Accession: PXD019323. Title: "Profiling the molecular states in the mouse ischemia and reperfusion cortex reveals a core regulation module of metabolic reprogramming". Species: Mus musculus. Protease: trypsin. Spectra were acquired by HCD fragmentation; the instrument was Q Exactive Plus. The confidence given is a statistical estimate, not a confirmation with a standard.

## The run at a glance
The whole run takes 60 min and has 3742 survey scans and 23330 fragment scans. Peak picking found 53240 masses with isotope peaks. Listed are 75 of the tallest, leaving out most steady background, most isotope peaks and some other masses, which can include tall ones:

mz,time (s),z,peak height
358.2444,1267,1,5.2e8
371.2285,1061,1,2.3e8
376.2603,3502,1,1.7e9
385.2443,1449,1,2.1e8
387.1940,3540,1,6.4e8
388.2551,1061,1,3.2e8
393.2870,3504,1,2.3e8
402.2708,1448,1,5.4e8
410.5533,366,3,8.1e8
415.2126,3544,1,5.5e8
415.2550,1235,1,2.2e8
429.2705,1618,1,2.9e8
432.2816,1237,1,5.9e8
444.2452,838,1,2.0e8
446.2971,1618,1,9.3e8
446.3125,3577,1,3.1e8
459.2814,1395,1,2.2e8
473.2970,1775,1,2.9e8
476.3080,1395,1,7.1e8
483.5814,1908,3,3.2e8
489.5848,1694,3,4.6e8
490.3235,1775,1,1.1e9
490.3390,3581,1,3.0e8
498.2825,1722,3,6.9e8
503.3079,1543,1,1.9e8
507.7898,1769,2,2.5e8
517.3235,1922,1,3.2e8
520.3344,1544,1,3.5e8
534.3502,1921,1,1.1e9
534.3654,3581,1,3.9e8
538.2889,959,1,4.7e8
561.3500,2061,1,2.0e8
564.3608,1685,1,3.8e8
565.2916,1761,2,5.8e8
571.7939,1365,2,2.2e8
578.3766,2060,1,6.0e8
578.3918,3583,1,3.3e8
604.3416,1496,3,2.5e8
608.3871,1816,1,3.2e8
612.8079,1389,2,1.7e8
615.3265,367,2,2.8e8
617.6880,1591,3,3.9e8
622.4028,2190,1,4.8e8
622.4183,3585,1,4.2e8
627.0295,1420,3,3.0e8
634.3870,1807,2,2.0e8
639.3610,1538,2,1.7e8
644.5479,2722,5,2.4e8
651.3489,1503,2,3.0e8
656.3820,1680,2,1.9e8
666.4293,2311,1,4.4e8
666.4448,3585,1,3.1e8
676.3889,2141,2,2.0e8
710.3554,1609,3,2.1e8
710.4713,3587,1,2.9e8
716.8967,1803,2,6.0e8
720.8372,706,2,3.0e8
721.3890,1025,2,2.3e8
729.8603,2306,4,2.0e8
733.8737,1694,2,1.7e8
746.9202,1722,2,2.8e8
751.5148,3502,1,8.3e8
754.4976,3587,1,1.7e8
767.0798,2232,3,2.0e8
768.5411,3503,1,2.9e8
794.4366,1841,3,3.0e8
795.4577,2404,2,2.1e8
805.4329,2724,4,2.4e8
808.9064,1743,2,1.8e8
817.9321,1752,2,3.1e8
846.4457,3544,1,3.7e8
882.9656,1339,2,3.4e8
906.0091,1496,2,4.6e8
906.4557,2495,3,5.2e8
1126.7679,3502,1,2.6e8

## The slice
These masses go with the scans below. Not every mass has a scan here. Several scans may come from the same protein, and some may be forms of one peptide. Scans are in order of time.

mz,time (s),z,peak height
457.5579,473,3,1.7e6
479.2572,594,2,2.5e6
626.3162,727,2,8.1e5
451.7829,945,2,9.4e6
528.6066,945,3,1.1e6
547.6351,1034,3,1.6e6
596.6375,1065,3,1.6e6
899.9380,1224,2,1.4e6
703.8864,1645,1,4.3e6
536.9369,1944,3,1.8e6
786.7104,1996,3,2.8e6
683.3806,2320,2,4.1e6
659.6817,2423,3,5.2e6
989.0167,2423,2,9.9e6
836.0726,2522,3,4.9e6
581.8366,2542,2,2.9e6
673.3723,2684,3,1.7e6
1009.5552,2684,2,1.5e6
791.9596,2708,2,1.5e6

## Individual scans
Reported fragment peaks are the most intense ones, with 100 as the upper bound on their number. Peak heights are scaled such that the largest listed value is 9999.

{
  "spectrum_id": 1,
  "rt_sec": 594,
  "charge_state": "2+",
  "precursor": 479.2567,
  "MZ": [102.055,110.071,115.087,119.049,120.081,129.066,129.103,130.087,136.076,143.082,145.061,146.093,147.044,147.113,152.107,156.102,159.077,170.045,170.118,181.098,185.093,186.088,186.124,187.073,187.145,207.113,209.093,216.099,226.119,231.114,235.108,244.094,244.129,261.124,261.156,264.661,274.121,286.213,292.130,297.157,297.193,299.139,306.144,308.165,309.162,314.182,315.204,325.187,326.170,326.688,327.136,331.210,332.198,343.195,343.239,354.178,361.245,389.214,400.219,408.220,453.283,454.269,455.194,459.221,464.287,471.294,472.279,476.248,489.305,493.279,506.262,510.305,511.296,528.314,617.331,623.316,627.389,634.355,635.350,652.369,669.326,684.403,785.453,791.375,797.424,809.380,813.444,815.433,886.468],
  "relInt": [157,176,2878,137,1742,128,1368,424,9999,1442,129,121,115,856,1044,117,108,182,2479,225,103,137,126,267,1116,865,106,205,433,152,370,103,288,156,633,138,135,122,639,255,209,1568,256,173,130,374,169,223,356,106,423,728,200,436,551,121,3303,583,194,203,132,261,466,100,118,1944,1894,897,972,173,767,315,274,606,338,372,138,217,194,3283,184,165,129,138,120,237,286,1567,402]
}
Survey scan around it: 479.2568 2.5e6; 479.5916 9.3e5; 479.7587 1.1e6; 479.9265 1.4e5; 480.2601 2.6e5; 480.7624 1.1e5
Ion assignments:
147.113  y1 +K
361.245  y2 +K[+86.0368]
489.305  y3 +Q
652.369  y4 +Y
326.688  y4(2+)
815.433  y5 +Y
408.220  y5(2+)
886.468  y6 +A
143.082  b2 +AA
306.144  b3 +Y
129.103  y1-H2O
130.087  y1-NH3
471.294  y3-H2O
472.279  y3-NH3
634.355  y4-H2O
115.087  a2
207.113  int. AY-CO
235.108  int. AY
292.130  int. YQ
299.139  int. YY-CO
327.136  int. YY
455.194  int. YYQ
506.262  int. YQK[+86.0368]
669.326  int. YYQK[+86.0368]
136.076  Imm-Y
Hits:
1. AAYYQK[+86.0368]K (90%)

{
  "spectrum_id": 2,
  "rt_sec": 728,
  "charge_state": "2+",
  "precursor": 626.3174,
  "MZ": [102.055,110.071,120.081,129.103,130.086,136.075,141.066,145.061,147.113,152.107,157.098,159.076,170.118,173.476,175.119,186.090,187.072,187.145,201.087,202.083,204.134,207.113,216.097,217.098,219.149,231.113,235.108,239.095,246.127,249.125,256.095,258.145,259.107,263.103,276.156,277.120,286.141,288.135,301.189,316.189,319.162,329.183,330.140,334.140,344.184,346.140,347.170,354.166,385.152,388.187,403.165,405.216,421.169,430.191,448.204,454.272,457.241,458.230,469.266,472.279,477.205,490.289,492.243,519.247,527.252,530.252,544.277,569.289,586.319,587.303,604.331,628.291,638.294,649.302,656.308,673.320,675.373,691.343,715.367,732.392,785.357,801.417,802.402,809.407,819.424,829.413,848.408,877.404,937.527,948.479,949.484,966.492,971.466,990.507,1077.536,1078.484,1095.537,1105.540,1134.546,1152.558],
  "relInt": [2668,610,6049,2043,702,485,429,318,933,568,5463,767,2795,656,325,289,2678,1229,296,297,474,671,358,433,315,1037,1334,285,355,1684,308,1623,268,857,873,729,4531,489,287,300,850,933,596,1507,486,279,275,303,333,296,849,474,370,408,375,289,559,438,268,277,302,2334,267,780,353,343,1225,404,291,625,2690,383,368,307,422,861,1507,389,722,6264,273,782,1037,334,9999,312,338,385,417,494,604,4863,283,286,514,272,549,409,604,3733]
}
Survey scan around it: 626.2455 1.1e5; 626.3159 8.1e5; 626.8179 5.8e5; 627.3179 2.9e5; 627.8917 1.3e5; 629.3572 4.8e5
Ion assignments:
147.113  y1 +K
276.156  y2 +E
490.289  y3 +K[+86.0368]
604.331  y4 +N
675.373  y5 +A
732.392  y6 +G
819.424  y7 +S
966.492  y8 +F
1095.537  y9 +E
1152.558  y10 +G
157.098  b2 +VG
286.141  b3 +E
130.086  y1-NH3
472.279  y3-H2O
586.319  y4-H2O
587.303  y4-NH3
329.183  y5-H2O(2+)
715.367  y6-NH3
801.417  y7-H2O
802.402  y7-NH3
948.479  y8-H2O
1134.546  y10-H2O
129.103  a2
258.145  a3
145.061  int. SG
159.076  int. GE-CO
186.090  int. AN
187.072  int. GE
207.113  int. FS-CO
216.097  int. SGA
217.098  int. FS-H2O
235.108  int. FS
249.125  int. EF-CO
259.107  int. EF-H2O
277.120  int. EF
316.189  int. K[+86.0368]E-CO
330.140  int. SGAN
334.140  int. GEF
344.184  int. K[+86.0368]E
457.241  int. GANK[+86.0368]
458.230  int. NK[+86.0368]E
102.055  Imm-E
120.081  Imm-F
Hits:
1. VGEFSGANK[+86.0368]EK (90%)

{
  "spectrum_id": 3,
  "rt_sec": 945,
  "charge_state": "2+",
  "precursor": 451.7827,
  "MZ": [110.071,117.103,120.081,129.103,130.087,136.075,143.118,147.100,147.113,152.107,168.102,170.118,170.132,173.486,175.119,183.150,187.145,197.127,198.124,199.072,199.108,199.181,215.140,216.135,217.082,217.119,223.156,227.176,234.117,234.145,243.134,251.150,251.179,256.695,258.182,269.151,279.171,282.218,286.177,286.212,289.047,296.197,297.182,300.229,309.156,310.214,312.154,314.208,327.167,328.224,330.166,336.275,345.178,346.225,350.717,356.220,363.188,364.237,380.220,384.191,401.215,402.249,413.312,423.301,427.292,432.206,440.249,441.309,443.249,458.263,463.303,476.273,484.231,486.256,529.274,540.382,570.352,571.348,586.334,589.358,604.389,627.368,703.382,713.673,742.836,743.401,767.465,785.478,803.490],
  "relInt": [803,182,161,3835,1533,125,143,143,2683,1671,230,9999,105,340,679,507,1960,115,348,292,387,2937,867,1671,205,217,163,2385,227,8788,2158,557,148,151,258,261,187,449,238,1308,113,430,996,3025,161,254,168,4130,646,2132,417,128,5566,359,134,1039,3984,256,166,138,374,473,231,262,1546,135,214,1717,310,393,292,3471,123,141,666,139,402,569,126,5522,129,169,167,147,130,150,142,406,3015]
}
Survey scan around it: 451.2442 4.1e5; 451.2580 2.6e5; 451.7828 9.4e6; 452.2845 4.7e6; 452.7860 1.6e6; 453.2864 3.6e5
Ion assignments:
147.113  y1 +K
234.145  y2 +S
363.188  y3 +E
476.273  y4 +I
589.358  y5 +L
803.490  y6 +K[+86.0368]
402.249  y6(2+)
314.208  b2 +VK[+86.0368]
427.292  b3 +L
540.382  b4 +I
129.103  y1-H2O
130.087  y1-NH3
216.135  y2-H2O
217.119  y2-NH3
345.178  y3-H2O
458.263  y4-H2O
571.348  y5-H2O
286.177  y5-H2O(2+)
785.478  y6-H2O
296.197  b2-H2O
297.182  b2-NH3
286.212  a2
199.072  int. ES-H2O
199.181  int. LI-CO
215.140  int. IE-CO
217.082  int. ES
227.176  int. LI
243.134  int. IE
300.229  int. K[+86.0368]L-CO
312.154  int. IES-H2O
328.224  int. K[+86.0368]L
330.166  int. IES
356.220  int. LIE
441.309  int. K[+86.0368]LI
443.249  int. LIES
570.352  int. K[+86.0368]LIE
Hits:
1. VK[+86.0368]LIESK (90%)

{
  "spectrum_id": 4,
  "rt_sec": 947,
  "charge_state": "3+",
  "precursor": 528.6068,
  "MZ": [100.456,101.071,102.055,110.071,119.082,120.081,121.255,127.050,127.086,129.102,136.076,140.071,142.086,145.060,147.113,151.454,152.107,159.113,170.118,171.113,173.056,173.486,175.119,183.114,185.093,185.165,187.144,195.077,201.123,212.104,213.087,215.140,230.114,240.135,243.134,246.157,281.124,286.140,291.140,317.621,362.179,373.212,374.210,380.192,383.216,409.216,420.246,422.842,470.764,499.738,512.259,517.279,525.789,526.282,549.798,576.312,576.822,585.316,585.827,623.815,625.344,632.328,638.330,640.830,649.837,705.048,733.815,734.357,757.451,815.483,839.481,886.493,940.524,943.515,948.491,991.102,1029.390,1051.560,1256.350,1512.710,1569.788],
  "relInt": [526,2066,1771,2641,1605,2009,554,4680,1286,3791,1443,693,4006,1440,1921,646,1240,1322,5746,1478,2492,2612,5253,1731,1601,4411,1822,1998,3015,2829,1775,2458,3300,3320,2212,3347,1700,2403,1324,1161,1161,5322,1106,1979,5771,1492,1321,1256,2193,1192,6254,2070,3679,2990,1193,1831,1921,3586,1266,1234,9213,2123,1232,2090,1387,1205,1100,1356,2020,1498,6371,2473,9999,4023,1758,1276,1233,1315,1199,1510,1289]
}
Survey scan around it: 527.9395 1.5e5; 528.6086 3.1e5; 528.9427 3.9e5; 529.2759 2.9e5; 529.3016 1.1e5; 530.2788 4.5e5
Ion assignments:
175.119  y1 +R
246.157  y2 +A
383.216  y3 +H
512.259  y4 +E
625.344  y5 +L
839.481  y6 +K[+86.0368]
940.524  y7 +T
470.764  y7(2+)
585.316  y9(2+) +TQ
649.837  y10(2+) +E
173.056  b2 +GD
286.140  b3 +L
1051.560  y8-NH3
525.789  y8-H2O(2+)
526.282  y8-NH3(2+)
576.312  y9-H2O(2+)
640.830  y10-H2O(2+)
145.060  a2
380.192  int. LEH
101.071  Imm-Q
102.055  Imm-E
110.071  Imm-H
Hits:
1. GDLETQTK[+86.0368]LEHAR (90%)

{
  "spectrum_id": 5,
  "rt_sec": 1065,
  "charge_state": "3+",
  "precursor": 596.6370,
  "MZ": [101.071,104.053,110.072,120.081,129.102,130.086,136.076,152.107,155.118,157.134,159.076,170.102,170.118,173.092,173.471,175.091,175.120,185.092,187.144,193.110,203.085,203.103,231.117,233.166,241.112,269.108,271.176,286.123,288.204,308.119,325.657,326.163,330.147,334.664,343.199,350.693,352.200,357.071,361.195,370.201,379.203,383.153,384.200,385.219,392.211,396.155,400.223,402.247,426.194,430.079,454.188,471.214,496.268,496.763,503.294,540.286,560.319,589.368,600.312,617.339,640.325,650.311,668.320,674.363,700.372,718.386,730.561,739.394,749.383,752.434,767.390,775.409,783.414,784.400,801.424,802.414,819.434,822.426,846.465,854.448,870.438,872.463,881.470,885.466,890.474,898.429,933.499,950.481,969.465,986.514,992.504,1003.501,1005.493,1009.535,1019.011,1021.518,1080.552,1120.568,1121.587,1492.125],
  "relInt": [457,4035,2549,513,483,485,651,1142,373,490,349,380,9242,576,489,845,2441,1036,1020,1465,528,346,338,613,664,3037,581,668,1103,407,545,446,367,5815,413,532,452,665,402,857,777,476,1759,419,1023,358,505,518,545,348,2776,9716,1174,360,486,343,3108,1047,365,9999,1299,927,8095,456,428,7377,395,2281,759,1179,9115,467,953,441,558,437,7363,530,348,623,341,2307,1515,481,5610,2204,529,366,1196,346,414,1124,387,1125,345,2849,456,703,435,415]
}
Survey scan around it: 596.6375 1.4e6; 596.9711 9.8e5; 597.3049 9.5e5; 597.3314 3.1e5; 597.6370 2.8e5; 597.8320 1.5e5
Ion assignments:
175.120  y1 +R
288.204  y2 +L
402.247  y3 +N
503.294  y4 +T
560.319  y5 +G
617.339  y6 +G
718.386  y7 +T
819.434  y8 +T
890.474  y9 +A
1021.518  y10 +M
269.108  b2 +HM
383.153  b4 +GG
454.188  b5 +A
668.320  b6 +K[+86.0368]
334.664  b6(2+)
767.390  b7 +V
384.200  b7(2+)
898.429  b8 +M
969.465  b9 +A
271.176  y2-NH3
385.219  y3-NH3
600.312  y6-NH3
700.372  y7-H2O
350.693  y7-H2O(2+)
801.424  y8-H2O
802.414  y8-NH3
872.463  y9-H2O
1003.501  y10-H2O
308.119  b3-H2O
650.311  b6-H2O
325.657  b6-H2O(2+)
749.383  b7-H2O
241.112  a2
426.194  a5
640.325  a6
739.394  a7
870.438  a8
159.076  int. TG
173.092  int. AT
175.091  int. MA-CO
185.092  int. TT-H2O
203.085  int. MA
203.103  int. TT
231.117  int. VM
343.199  int. GAK[+86.0368]
400.223  int. GGAK[+86.0368]
104.053  Imm-M
110.072  Imm-H
Hits:
1. HMGGAK[+86.0368]VMATTGGTNLR (90%)

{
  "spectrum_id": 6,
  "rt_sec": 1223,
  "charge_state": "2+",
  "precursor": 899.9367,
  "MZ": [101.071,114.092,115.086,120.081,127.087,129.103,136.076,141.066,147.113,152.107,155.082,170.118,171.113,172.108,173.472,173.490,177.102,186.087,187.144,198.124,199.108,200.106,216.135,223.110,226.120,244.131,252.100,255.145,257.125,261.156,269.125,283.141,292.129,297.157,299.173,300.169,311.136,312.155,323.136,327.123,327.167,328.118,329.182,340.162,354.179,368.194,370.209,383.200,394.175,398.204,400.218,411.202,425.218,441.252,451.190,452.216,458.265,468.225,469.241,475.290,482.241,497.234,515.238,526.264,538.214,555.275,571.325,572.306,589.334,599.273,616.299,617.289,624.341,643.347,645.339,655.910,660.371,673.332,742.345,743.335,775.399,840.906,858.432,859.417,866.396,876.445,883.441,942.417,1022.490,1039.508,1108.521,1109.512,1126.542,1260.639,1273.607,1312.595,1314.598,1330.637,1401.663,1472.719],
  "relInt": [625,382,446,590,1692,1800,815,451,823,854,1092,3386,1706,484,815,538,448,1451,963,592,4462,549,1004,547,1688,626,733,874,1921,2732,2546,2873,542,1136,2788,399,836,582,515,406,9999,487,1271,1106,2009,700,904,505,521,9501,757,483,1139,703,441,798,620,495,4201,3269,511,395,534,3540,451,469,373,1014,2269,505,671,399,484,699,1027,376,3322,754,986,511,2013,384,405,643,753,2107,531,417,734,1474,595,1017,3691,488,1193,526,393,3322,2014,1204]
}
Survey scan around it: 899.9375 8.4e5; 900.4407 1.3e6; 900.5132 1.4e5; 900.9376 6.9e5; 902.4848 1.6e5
Ion assignments:
147.113  y1 +K
261.156  y2 +N
475.290  y3 +K[+86.0368]
589.334  y4 +N
660.371  y5 +A
775.399  y6 +D
876.445  y7 +T
1039.508  y8 +Y
129.103  y1-H2O
244.131  y2-NH3
458.265  y3-NH3
571.325  y4-H2O
572.306  y4-NH3
643.347  y5-NH3
858.432  y7-H2O
859.417  y7-NH3
1022.490  y8-NH3
840.906  y15-NH3(2+)
141.066  b2-H2O
269.125  b3-H2O
340.162  b4-H2O
743.335  b8-NH3
226.120  int. APG
257.125  int. GQA
297.157  int. QAP
354.179  int. GQAP
400.218  int. ANK[+86.0368]
101.071  Imm-Q
120.081  Imm-F
136.076  Imm-Y
Hits:
1. TGQAPGFTYTDANK[+86.0368]NK (90%)

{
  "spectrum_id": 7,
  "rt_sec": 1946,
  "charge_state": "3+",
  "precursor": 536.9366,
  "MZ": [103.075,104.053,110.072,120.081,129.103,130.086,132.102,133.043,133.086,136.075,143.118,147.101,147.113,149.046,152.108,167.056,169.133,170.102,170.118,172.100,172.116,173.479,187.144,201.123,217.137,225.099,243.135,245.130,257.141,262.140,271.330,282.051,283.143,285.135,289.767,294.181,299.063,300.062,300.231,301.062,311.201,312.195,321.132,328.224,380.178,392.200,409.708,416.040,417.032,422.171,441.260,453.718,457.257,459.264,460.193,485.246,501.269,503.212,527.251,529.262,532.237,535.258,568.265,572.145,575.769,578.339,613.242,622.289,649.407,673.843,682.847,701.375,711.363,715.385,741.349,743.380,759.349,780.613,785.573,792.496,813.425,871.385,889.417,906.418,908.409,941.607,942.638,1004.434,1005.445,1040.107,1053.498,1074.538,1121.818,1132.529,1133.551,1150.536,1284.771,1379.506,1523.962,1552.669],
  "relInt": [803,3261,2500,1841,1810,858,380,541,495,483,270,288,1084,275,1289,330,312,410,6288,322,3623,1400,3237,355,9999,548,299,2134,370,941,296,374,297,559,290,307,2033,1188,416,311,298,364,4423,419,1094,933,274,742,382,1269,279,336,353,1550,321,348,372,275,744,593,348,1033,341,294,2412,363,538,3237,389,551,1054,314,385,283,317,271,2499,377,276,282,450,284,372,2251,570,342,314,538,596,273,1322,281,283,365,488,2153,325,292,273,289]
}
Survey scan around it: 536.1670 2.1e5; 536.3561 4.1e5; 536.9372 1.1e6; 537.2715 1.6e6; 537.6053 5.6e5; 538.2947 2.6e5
Ion assignments:
147.113  y1 +K
262.140  y2 +D
422.171  y3 +C[+57.0215]
535.258  y4 +L
622.289  y5 +S
759.349  y6 +H
380.178  y6(2+)
906.418  y7 +F
453.718  y7(2+)
1053.498  y8 +F
527.251  y8(2+)
1150.536  y9 +P
575.769  y9(2+)
682.847  y10(2+) +K[+86.0368]
245.130  b2 +MI
459.264  b3 +K[+86.0368]
1074.538  b8
129.103  y1-H2O
130.086  y1-NH3
741.349  y6-H2O
1132.529  y9-H2O
673.843  y10-H2O(2+)
441.260  b3-H2O
485.246  b7-H2O(2+)
529.262  b8-NH3(2+)
217.137  a2
201.123  int. SL
225.099  int. HS
257.141  int. FH-CO
285.135  int. FH
300.231  int. IK[+86.0368]-CO
312.195  int. K[+86.0368]P
328.224  int. IK[+86.0368]
392.200  int. PFF
104.053  Imm-M
110.072  Imm-H
120.081  Imm-F
133.043  Imm-C(cam)
Hits:
1. MIK[+86.0368]PFFHSLC[+57.0215]DK (90%)

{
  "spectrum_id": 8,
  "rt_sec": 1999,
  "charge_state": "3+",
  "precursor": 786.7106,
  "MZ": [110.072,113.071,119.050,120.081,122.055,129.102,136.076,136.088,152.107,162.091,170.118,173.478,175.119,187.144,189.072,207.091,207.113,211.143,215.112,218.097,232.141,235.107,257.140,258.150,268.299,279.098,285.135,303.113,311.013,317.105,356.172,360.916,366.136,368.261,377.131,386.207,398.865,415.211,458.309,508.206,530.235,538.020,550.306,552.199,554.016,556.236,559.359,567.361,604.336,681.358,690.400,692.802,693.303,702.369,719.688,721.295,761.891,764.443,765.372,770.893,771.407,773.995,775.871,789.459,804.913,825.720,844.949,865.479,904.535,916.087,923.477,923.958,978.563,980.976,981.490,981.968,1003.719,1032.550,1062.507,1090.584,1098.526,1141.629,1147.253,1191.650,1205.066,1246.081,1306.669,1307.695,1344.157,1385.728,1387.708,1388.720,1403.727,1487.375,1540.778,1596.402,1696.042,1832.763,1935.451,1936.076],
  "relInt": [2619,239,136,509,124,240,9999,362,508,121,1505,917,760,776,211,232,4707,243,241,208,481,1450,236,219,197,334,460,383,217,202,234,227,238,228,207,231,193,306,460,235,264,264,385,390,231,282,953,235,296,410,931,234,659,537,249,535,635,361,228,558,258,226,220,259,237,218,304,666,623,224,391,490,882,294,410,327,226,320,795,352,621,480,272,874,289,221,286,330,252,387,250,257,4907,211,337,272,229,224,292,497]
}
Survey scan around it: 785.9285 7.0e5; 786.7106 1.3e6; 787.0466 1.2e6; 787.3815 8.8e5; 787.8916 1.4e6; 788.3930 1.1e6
Ion assignments:
175.119  y1 +R
232.141  y2 +G
458.309  y4 +LI
559.359  y5 +T
690.400  y6 +M
904.535  y7 +K[+86.0368]
1090.584  y9 +GE
1191.650  y10 +T
1306.669  y11 +D
1403.727  y12 +P
702.369  y12(2+)
1540.778  y13 +H
770.893  y13(2+)
923.477  y16(2+) +SAF
980.976  y17(2+) +D
1062.507  y18(2+) +Y
235.107  b2 +YA
215.112  y2-NH3
1385.728  y12-H2O
761.891  y13-H2O(2+)
207.113  a2
257.140  int. FH-CO
279.098  int. YD
285.135  int. FH
356.172  int. AFH
110.072  Imm-H
120.081  Imm-F
136.076  Imm-Y
Hits:
1. YAYDSAFHPDTGEK[+86.0368]MTLIGR (90%)

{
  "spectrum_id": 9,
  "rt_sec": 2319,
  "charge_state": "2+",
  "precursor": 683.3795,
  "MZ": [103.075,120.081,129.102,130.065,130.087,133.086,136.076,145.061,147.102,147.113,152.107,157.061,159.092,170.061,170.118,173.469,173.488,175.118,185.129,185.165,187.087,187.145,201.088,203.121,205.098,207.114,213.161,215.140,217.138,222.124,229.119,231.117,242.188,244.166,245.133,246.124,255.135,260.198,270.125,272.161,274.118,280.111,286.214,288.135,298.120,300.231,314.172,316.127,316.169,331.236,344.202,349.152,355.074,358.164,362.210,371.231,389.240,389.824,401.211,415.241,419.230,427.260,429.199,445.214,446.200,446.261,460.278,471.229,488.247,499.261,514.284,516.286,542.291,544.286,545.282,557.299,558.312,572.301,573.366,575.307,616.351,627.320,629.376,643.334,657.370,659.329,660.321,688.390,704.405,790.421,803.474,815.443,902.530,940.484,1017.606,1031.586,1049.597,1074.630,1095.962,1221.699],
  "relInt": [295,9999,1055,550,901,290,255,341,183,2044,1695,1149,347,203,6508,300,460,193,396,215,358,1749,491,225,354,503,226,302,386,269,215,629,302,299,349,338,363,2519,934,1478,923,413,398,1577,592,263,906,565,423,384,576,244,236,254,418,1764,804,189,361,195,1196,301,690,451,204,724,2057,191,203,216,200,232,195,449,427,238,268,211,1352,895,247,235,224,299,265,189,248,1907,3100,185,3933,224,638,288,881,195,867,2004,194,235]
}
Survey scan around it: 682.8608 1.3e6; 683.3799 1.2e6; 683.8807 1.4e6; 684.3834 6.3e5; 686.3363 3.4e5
Ion assignments:
147.113  y1 +K
260.198  y2 +L
389.240  y3 +E
460.278  y4 +A
573.366  y5 +L
704.405  y6 +M
803.474  y7 +V
1017.606  y8 +K[+86.0368]
1074.630  y9 +G
1221.699  y10 +F
145.061  b2 +GS
349.152  b4 +FG
129.102  y1-H2O
130.087  y1-NH3
242.188  y2-H2O
371.231  y3-H2O
274.118  b3-H2O
185.129  int. LA
201.088  int. AE
203.121  int. VM-CO
205.098  int. FG
217.138  int. ML-CO
231.117  int. VM
244.166  int. GK[+86.0368]-CO
245.133  int. ML
272.161  int. GK[+86.0368]
314.172  int. LAE
316.169  int. MLA
344.202  int. VML
415.241  int. VMLA
419.230  int. FGK[+86.0368]
427.260  int. LAEL
445.214  int. MLAE
120.081  Imm-F
Hits:
1. GSFGK[+86.0368]VMLAELK (90%)

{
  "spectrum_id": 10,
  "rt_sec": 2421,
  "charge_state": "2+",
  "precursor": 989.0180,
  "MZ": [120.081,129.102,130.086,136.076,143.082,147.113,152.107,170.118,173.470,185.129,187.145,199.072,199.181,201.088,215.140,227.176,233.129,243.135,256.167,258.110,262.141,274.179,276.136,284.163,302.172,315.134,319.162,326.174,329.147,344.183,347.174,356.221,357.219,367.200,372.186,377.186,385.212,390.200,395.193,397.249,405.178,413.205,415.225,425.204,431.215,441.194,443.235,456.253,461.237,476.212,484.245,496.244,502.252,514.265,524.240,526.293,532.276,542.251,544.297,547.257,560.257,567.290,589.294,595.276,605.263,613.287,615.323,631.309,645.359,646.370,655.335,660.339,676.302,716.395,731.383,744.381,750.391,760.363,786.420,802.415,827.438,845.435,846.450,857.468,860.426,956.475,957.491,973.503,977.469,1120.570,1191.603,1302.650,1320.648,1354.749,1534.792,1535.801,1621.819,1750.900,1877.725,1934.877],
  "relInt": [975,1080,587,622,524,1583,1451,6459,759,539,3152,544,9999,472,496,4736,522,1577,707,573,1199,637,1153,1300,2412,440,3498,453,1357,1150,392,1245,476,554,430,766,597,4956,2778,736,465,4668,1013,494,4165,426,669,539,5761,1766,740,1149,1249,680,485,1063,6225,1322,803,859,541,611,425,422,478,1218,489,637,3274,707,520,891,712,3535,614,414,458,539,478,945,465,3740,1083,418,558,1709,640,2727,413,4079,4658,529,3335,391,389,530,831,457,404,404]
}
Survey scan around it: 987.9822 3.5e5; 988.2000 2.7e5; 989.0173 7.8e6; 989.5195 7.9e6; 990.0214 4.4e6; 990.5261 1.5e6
Ion assignments:
147.113  y1 +K
262.141  y2 +D
319.162  y3 +G
390.200  y4 +A
461.237  y5 +A
532.276  y6 +A
645.359  y7 +L
716.395  y8 +A
845.435  y9 +E
973.503  y10 +Q
1120.570  y11 +F
1191.603  y12 +A
1320.648  y13 +E
1534.792  y14 +K[+86.0368]
1621.819  y15 +S
227.176  b2 +LI
356.221  b3 +E
786.420  b6 +SK[+86.0368]E
857.468  b7 +A
129.102  y1-H2O
130.086  y1-NH3
372.186  y4-H2O
514.265  y6-H2O
827.438  y9-H2O
956.475  y10-NH3
1302.650  y13-H2O
802.415  y15-H2O(2+)
750.391  b13-NH3(2+)
199.181  a2
143.082  int. AA
185.129  int. AL
201.088  int. EA
215.140  int. IE-CO
243.135  int. IE
256.167  int. ALA
258.110  int. QE
274.179  int. SK[+86.0368]-CO
276.136  int. FQ
284.163  int. SK[+86.0368]-H2O
302.172  int. SK[+86.0368]
326.174  int. K[+86.0368]E-H2O
329.147  int. QEA
344.183  int. K[+86.0368]E
347.174  int. AFQ
385.212  int. EALA
405.178  int. FQE
413.205  int. ESK[+86.0368]-H2O
431.215  int. ESK[+86.0368]
476.212  int. EAFQ
502.252  int. SK[+86.0368]EA
544.297  int. IESK[+86.0368]
560.257  int. ESK[+86.0368]E
120.081  Imm-F
1535.801  y14 iso1
Hits:
1. LIESK[+86.0368]EAFQEALAAAGDK (90%)

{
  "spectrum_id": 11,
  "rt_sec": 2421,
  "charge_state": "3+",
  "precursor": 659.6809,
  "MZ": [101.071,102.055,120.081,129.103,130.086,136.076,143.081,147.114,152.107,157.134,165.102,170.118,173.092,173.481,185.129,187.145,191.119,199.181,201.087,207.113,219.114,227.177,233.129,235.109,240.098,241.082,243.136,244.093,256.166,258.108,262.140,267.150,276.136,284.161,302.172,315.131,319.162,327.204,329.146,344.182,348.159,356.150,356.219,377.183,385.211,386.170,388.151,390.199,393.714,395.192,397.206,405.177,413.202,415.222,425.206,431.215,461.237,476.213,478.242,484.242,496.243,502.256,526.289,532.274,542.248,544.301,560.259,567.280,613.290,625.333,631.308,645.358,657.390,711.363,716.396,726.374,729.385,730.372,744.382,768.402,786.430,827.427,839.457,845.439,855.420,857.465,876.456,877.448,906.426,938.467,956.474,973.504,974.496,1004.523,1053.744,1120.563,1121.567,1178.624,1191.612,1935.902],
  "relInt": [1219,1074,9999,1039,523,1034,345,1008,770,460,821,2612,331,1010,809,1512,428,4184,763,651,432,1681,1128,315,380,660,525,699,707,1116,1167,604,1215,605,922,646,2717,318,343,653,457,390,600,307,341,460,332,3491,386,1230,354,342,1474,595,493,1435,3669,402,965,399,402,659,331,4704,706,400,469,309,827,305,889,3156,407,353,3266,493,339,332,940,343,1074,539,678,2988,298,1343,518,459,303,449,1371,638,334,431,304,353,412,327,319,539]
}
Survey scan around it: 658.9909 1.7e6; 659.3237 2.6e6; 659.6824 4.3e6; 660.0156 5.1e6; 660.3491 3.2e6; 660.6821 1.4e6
Same neutral mass as scan 10, at another charge and at about the same time. Shared peaks include scan 10's y5, y6, y7, y8, y9, y10, y11 and y12.
Ion assignments:
147.114  y1 +K
262.140  y2 +D
319.162  y3 +G
390.199  y4 +A
461.237  y5 +A
532.274  y6 +A
645.358  y7 +L
716.396  y8 +A
845.439  y9 +E
973.504  y10 +Q
1120.563  y11 +F
1191.612  y12 +A
227.177  b2 +LI
356.219  b3 +E
657.390  b5 +SK[+86.0368]
786.430  b6 +E
393.714  b6(2+)
857.465  b7 +A
1004.523  b8 +F
129.103  y1-H2O
130.086  y1-NH3
827.427  y9-H2O
956.474  y10-NH3
478.242  y10-H2O(2+)
839.457  b7-H2O
199.181  a2
143.081  int. AA
157.134  int. AL-CO
173.092  int. EA-CO
185.129  int. AL
191.119  int. AF-CO
201.087  int. EA
219.114  int. AF
240.098  int. QE-H2O
243.136  int. IE
244.093  int. AGD
256.166  int. ALA
258.108  int. QE
276.136  int. FQ
284.161  int. SK[+86.0368]-H2O
302.172  int. SK[+86.0368]
315.131  int. AAGD
327.204  int. ALAA
329.146  int. QEA
344.182  int. K[+86.0368]E
348.159  int. EAF
385.211  int. EALA
397.206  int. K[+86.0368]EA-H2O
405.177  int. FQE
413.202  int. ESK[+86.0368]-H2O
415.222  int. K[+86.0368]EA
431.215  int. ESK[+86.0368]
476.213  int. EAFQ
502.256  int. SK[+86.0368]EA
544.301  int. IESK[+86.0368]
560.259  int. ESK[+86.0368]E
101.071  Imm-Q
102.055  Imm-E
120.081  Imm-F
1121.567  y11 iso1
Hits:
1. LIESK[+86.0368]EAFQEALAAAGDK (90%)

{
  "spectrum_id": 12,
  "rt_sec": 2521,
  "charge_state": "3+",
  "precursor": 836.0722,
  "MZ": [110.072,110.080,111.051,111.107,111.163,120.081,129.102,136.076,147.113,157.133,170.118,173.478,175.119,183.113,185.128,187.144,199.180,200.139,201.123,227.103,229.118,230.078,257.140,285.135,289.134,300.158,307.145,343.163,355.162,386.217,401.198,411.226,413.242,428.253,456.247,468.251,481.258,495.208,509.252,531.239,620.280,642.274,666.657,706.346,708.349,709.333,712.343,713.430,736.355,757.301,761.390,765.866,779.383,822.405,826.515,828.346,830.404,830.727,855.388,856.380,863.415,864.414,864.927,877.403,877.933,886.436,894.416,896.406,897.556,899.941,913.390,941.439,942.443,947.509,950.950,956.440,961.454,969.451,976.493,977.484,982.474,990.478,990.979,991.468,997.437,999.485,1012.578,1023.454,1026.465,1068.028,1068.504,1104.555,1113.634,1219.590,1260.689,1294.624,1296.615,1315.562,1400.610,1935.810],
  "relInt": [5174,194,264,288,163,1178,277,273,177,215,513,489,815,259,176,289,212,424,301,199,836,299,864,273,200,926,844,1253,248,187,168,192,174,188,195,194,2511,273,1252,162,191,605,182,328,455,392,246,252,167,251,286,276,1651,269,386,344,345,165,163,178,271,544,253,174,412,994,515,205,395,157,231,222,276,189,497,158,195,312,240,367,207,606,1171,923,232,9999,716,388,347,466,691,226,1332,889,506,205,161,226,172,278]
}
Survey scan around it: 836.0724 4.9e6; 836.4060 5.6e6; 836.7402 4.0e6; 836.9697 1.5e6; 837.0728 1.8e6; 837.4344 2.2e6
Ion assignments:
147.113  y1 +K
307.145  y2 +C[+57.0215]
495.208  y4 +GM
642.274  y5 +F
757.301  y6 +D
828.346  y7 +A
941.439  y8 +L
1315.562  y10 +C[+57.0215]K[+86.0368]
855.388  y14(2+)
229.118  b2 +LD
343.163  b3 +N
456.247  b4 +I
129.102  y1-H2O
289.134  y2-H2O
201.123  a2
428.253  a4
830.404  parent-NH3(3+)
300.158  int. LDA
413.242  int. LLDA
110.072  Imm-H
120.081  Imm-F
Hits:
1. LDNILLDAEGHC[+57.0215]K[+86.0368]LADFGMC[+57.0215]K (35%)
2. something else (65%)

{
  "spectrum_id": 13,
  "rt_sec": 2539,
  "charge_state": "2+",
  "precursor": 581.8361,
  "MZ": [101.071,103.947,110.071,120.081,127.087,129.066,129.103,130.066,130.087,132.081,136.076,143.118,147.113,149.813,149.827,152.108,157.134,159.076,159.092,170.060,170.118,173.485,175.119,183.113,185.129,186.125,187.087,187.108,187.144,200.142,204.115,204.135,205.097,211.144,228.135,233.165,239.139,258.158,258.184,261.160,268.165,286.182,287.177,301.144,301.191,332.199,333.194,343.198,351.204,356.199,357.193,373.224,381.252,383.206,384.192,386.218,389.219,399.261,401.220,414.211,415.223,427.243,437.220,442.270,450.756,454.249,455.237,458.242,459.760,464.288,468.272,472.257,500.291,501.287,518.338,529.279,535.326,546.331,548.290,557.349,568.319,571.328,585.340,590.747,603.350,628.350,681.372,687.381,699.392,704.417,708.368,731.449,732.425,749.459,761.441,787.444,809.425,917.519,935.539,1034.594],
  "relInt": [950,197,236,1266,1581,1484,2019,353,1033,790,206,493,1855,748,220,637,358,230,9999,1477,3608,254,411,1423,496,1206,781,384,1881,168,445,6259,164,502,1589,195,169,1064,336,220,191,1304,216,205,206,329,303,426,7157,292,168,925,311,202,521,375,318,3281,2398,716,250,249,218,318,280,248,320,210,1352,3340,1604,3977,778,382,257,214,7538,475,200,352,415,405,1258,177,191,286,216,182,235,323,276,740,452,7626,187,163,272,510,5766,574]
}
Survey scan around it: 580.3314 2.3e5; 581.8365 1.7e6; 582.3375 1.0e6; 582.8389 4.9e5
Ion assignments:
147.113  y1 +K
204.135  y2 +G
351.204  y3 +F
464.288  y4 +L
535.326  y5 +A
268.165  y5(2+)
749.459  y6 +K[+86.0368]
935.539  y7 +W
468.272  y7(2+)
129.066  b2 +GA
228.135  b3 +V
414.211  b4 +W
628.350  b5 +K[+86.0368]
129.103  y1-H2O
130.087  y1-NH3
186.125  y2-H2O
187.108  y2-NH3
333.194  y3-H2O
732.425  y6-NH3
459.760  y7-NH3(2+)
681.372  b6-H2O
101.071  a2
200.142  a3
386.218  a4
157.134  int. AL-CO
185.129  int. AL
205.097  int. FG
233.165  int. LF-CO
261.160  int. LF
332.199  int. ALF
357.193  int. AVW
373.224  int. WK[+86.0368]-CO
389.219  int. ALFG
399.261  int. K[+86.0368]AL
401.220  int. WK[+86.0368]
472.257  int. WK[+86.0368]A
500.291  int. VWK[+86.0368]
546.331  int. K[+86.0368]ALF
571.328  int. AVWK[+86.0368]
585.340  int. WK[+86.0368]AL
120.081  Imm-F
159.092  Imm-W
Hits:
1. GAVWK[+86.0368]ALFGK (90%)

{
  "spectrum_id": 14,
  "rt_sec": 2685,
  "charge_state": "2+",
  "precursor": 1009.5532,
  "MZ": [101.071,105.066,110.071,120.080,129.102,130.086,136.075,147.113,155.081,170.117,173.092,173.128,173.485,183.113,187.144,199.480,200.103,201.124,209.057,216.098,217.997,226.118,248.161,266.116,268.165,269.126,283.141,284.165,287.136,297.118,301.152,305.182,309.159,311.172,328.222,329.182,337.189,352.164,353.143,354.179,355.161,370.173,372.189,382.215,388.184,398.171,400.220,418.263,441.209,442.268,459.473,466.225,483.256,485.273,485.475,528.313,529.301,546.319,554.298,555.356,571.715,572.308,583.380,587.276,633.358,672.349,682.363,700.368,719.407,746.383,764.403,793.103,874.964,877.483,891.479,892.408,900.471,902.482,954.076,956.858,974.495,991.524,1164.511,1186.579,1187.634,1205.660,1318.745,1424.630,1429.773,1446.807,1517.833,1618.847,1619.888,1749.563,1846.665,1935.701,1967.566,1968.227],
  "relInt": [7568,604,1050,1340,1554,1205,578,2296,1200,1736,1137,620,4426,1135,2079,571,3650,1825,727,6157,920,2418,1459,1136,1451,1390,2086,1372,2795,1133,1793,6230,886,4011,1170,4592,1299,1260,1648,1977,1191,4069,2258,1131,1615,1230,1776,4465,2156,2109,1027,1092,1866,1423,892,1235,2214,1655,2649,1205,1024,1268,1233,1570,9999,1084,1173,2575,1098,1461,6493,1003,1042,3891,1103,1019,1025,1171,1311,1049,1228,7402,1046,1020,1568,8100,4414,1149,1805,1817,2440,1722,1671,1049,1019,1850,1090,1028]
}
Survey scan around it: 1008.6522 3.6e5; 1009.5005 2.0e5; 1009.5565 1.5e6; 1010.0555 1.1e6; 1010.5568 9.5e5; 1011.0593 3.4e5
Ion assignments:
147.113  y1 +K
248.161  y2 +T
305.182  y3 +G
418.263  y4 +L
546.319  y5 +Q
633.358  y6 +S
764.403  y7 +M
877.483  y8 +L
991.524  y9 +N
1205.660  y10 +K[+86.0368]
1318.745  y11 +I
1446.807  y12 +Q
1517.833  y13 +A
201.124  b2 +IS
329.182  b3 +Q
400.220  b4 +A
572.308  b6 +TA
700.368  b7 +Q
129.102  y1-H2O
130.086  y1-NH3
528.313  y5-H2O
529.301  y5-NH3
746.383  y7-H2O
974.495  y9-NH3
1187.634  y10-H2O
1429.773  y12-NH3
183.113  b2-H2O
311.172  b3-H2O
382.215  b4-H2O
483.256  b5-H2O
554.298  b6-H2O
682.363  b7-H2O
173.128  a2
155.081  int. AT-H2O
173.092  int. AT
200.103  int. QA
216.098  int. SQ
269.126  int. SQA-H2O
283.141  int. QAT-H2O
287.136  int. SQA
301.152  int. QAT
328.222  int. IK[+86.0368]
372.189  int. QATA
388.184  int. SQAT
442.268  int. IK[+86.0368]N
101.071  Imm-Q
Hits:
1. ISQATAQIK[+86.0368]NLMSQLGTK (90%)

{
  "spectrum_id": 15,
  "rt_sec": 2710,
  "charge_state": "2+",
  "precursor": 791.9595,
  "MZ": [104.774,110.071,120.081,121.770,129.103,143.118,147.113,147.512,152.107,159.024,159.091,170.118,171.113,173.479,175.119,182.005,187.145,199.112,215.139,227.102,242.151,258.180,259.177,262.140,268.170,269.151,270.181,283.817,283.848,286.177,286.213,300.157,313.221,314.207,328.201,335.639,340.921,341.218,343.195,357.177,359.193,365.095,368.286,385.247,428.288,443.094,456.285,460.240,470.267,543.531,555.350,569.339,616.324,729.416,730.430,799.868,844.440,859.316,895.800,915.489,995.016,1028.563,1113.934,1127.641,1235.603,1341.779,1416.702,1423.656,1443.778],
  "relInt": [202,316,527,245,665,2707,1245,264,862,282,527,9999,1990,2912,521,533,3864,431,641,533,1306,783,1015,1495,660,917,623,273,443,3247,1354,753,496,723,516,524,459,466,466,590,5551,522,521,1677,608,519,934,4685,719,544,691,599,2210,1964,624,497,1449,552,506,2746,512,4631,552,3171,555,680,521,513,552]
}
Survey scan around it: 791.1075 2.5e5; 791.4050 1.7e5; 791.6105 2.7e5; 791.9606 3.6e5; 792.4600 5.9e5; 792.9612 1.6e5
Ion assignments:
147.113  y1 +K
262.140  y2 +D
359.193  y3 +P
460.240  y4 +T
616.324  y6 +GV
729.416  y7 +L
844.440  y8 +D
915.489  y9 +A
1028.563  y10 +L
1127.641  y11 +V
1341.779  y12 +K[+86.0368]
171.113  b2 +GI
242.151  b3 +A
456.285  b4 +K[+86.0368]
555.350  b5 +V
129.103  y1-H2O
143.118  a2
428.288  a4
258.180  int. AK[+86.0368]-CO
270.181  int. LGV
286.177  int. AK[+86.0368]
286.213  int. K[+86.0368]V-CO
300.157  int. LAD
314.207  int. K[+86.0368]V
357.177  int. ADLG
385.247  int. AK[+86.0368]V
Hits:
1. GIAK[+86.0368]VLADLGVTPDK (90%)

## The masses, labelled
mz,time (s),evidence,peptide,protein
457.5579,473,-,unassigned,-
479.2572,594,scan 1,AAYYQK[+86.0368]K,Stx12
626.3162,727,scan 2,VGEFSGANK[+86.0368]EK,Txn
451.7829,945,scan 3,VK[+86.0368]LIESK,Txn (or a close relative)
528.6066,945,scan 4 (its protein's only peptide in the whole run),GDLETQTK[+86.0368]LEHAR,Clip1 (rests on one peptide)
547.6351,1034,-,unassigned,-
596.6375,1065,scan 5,HMGGAK[+86.0368]VMATTGGTNLR,Ddx6
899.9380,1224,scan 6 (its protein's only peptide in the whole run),TGQAPGFTYTDANK[+86.0368]NK,"CYCS of Equus caballus, a contaminant (rests on one peptide)"
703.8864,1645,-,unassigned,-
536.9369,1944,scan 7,MIK[+86.0368]PFFHSLC[+57.0215]DK,Txn
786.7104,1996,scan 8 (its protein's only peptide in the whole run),YAYDSAFHPDTGEK[+86.0368]MTLIGR,Sfxn1 (rests on one peptide)
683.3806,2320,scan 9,GSFGK[+86.0368]VMLAELK,Prkce
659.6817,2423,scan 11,LIESK[+86.0368]EAFQEALAAAGDK,Txn
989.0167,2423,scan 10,LIESK[+86.0368]EAFQEALAAAGDK,Txn
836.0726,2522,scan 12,LDNILLDAEGHC[+57.0215]K[+86.0368]LADFGMC[+57.0215]K (only a guess),"Prkce, if the peptide is right"
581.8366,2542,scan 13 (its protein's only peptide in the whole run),GAVWK[+86.0368]ALFGK,Trappc5 (rests on one peptide)
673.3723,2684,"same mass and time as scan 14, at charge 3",ISQATAQIK[+86.0368]NLMSQLGTK,Stx12
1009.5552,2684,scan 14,ISQATAQIK[+86.0368]NLMSQLGTK,Stx12
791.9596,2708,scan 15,GIAK[+86.0368]VLADLGVTPDK,Prkce

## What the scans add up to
- Scans 1 and 14: 2 peptides of Syntaxin-12 (Stx12, Q9ER00). These scans cover residues 36-53 and 240-246 of its 274 residues.
- Scans 2, 3, 7, 10 and 11: 4 peptides of Thioredoxin (Txn, P10639). These scans cover residues 2-21, 37-48 and 86-96 of its 105 residues. 1 of the peptides could also come from a close relative.
- Scans 9 and 15: 2 peptides of Protein kinase C epsilon type (Prkce, P16054). These scans cover residues 298-312 and 417-428 of its 737 residues. Scan 12 may belong here too.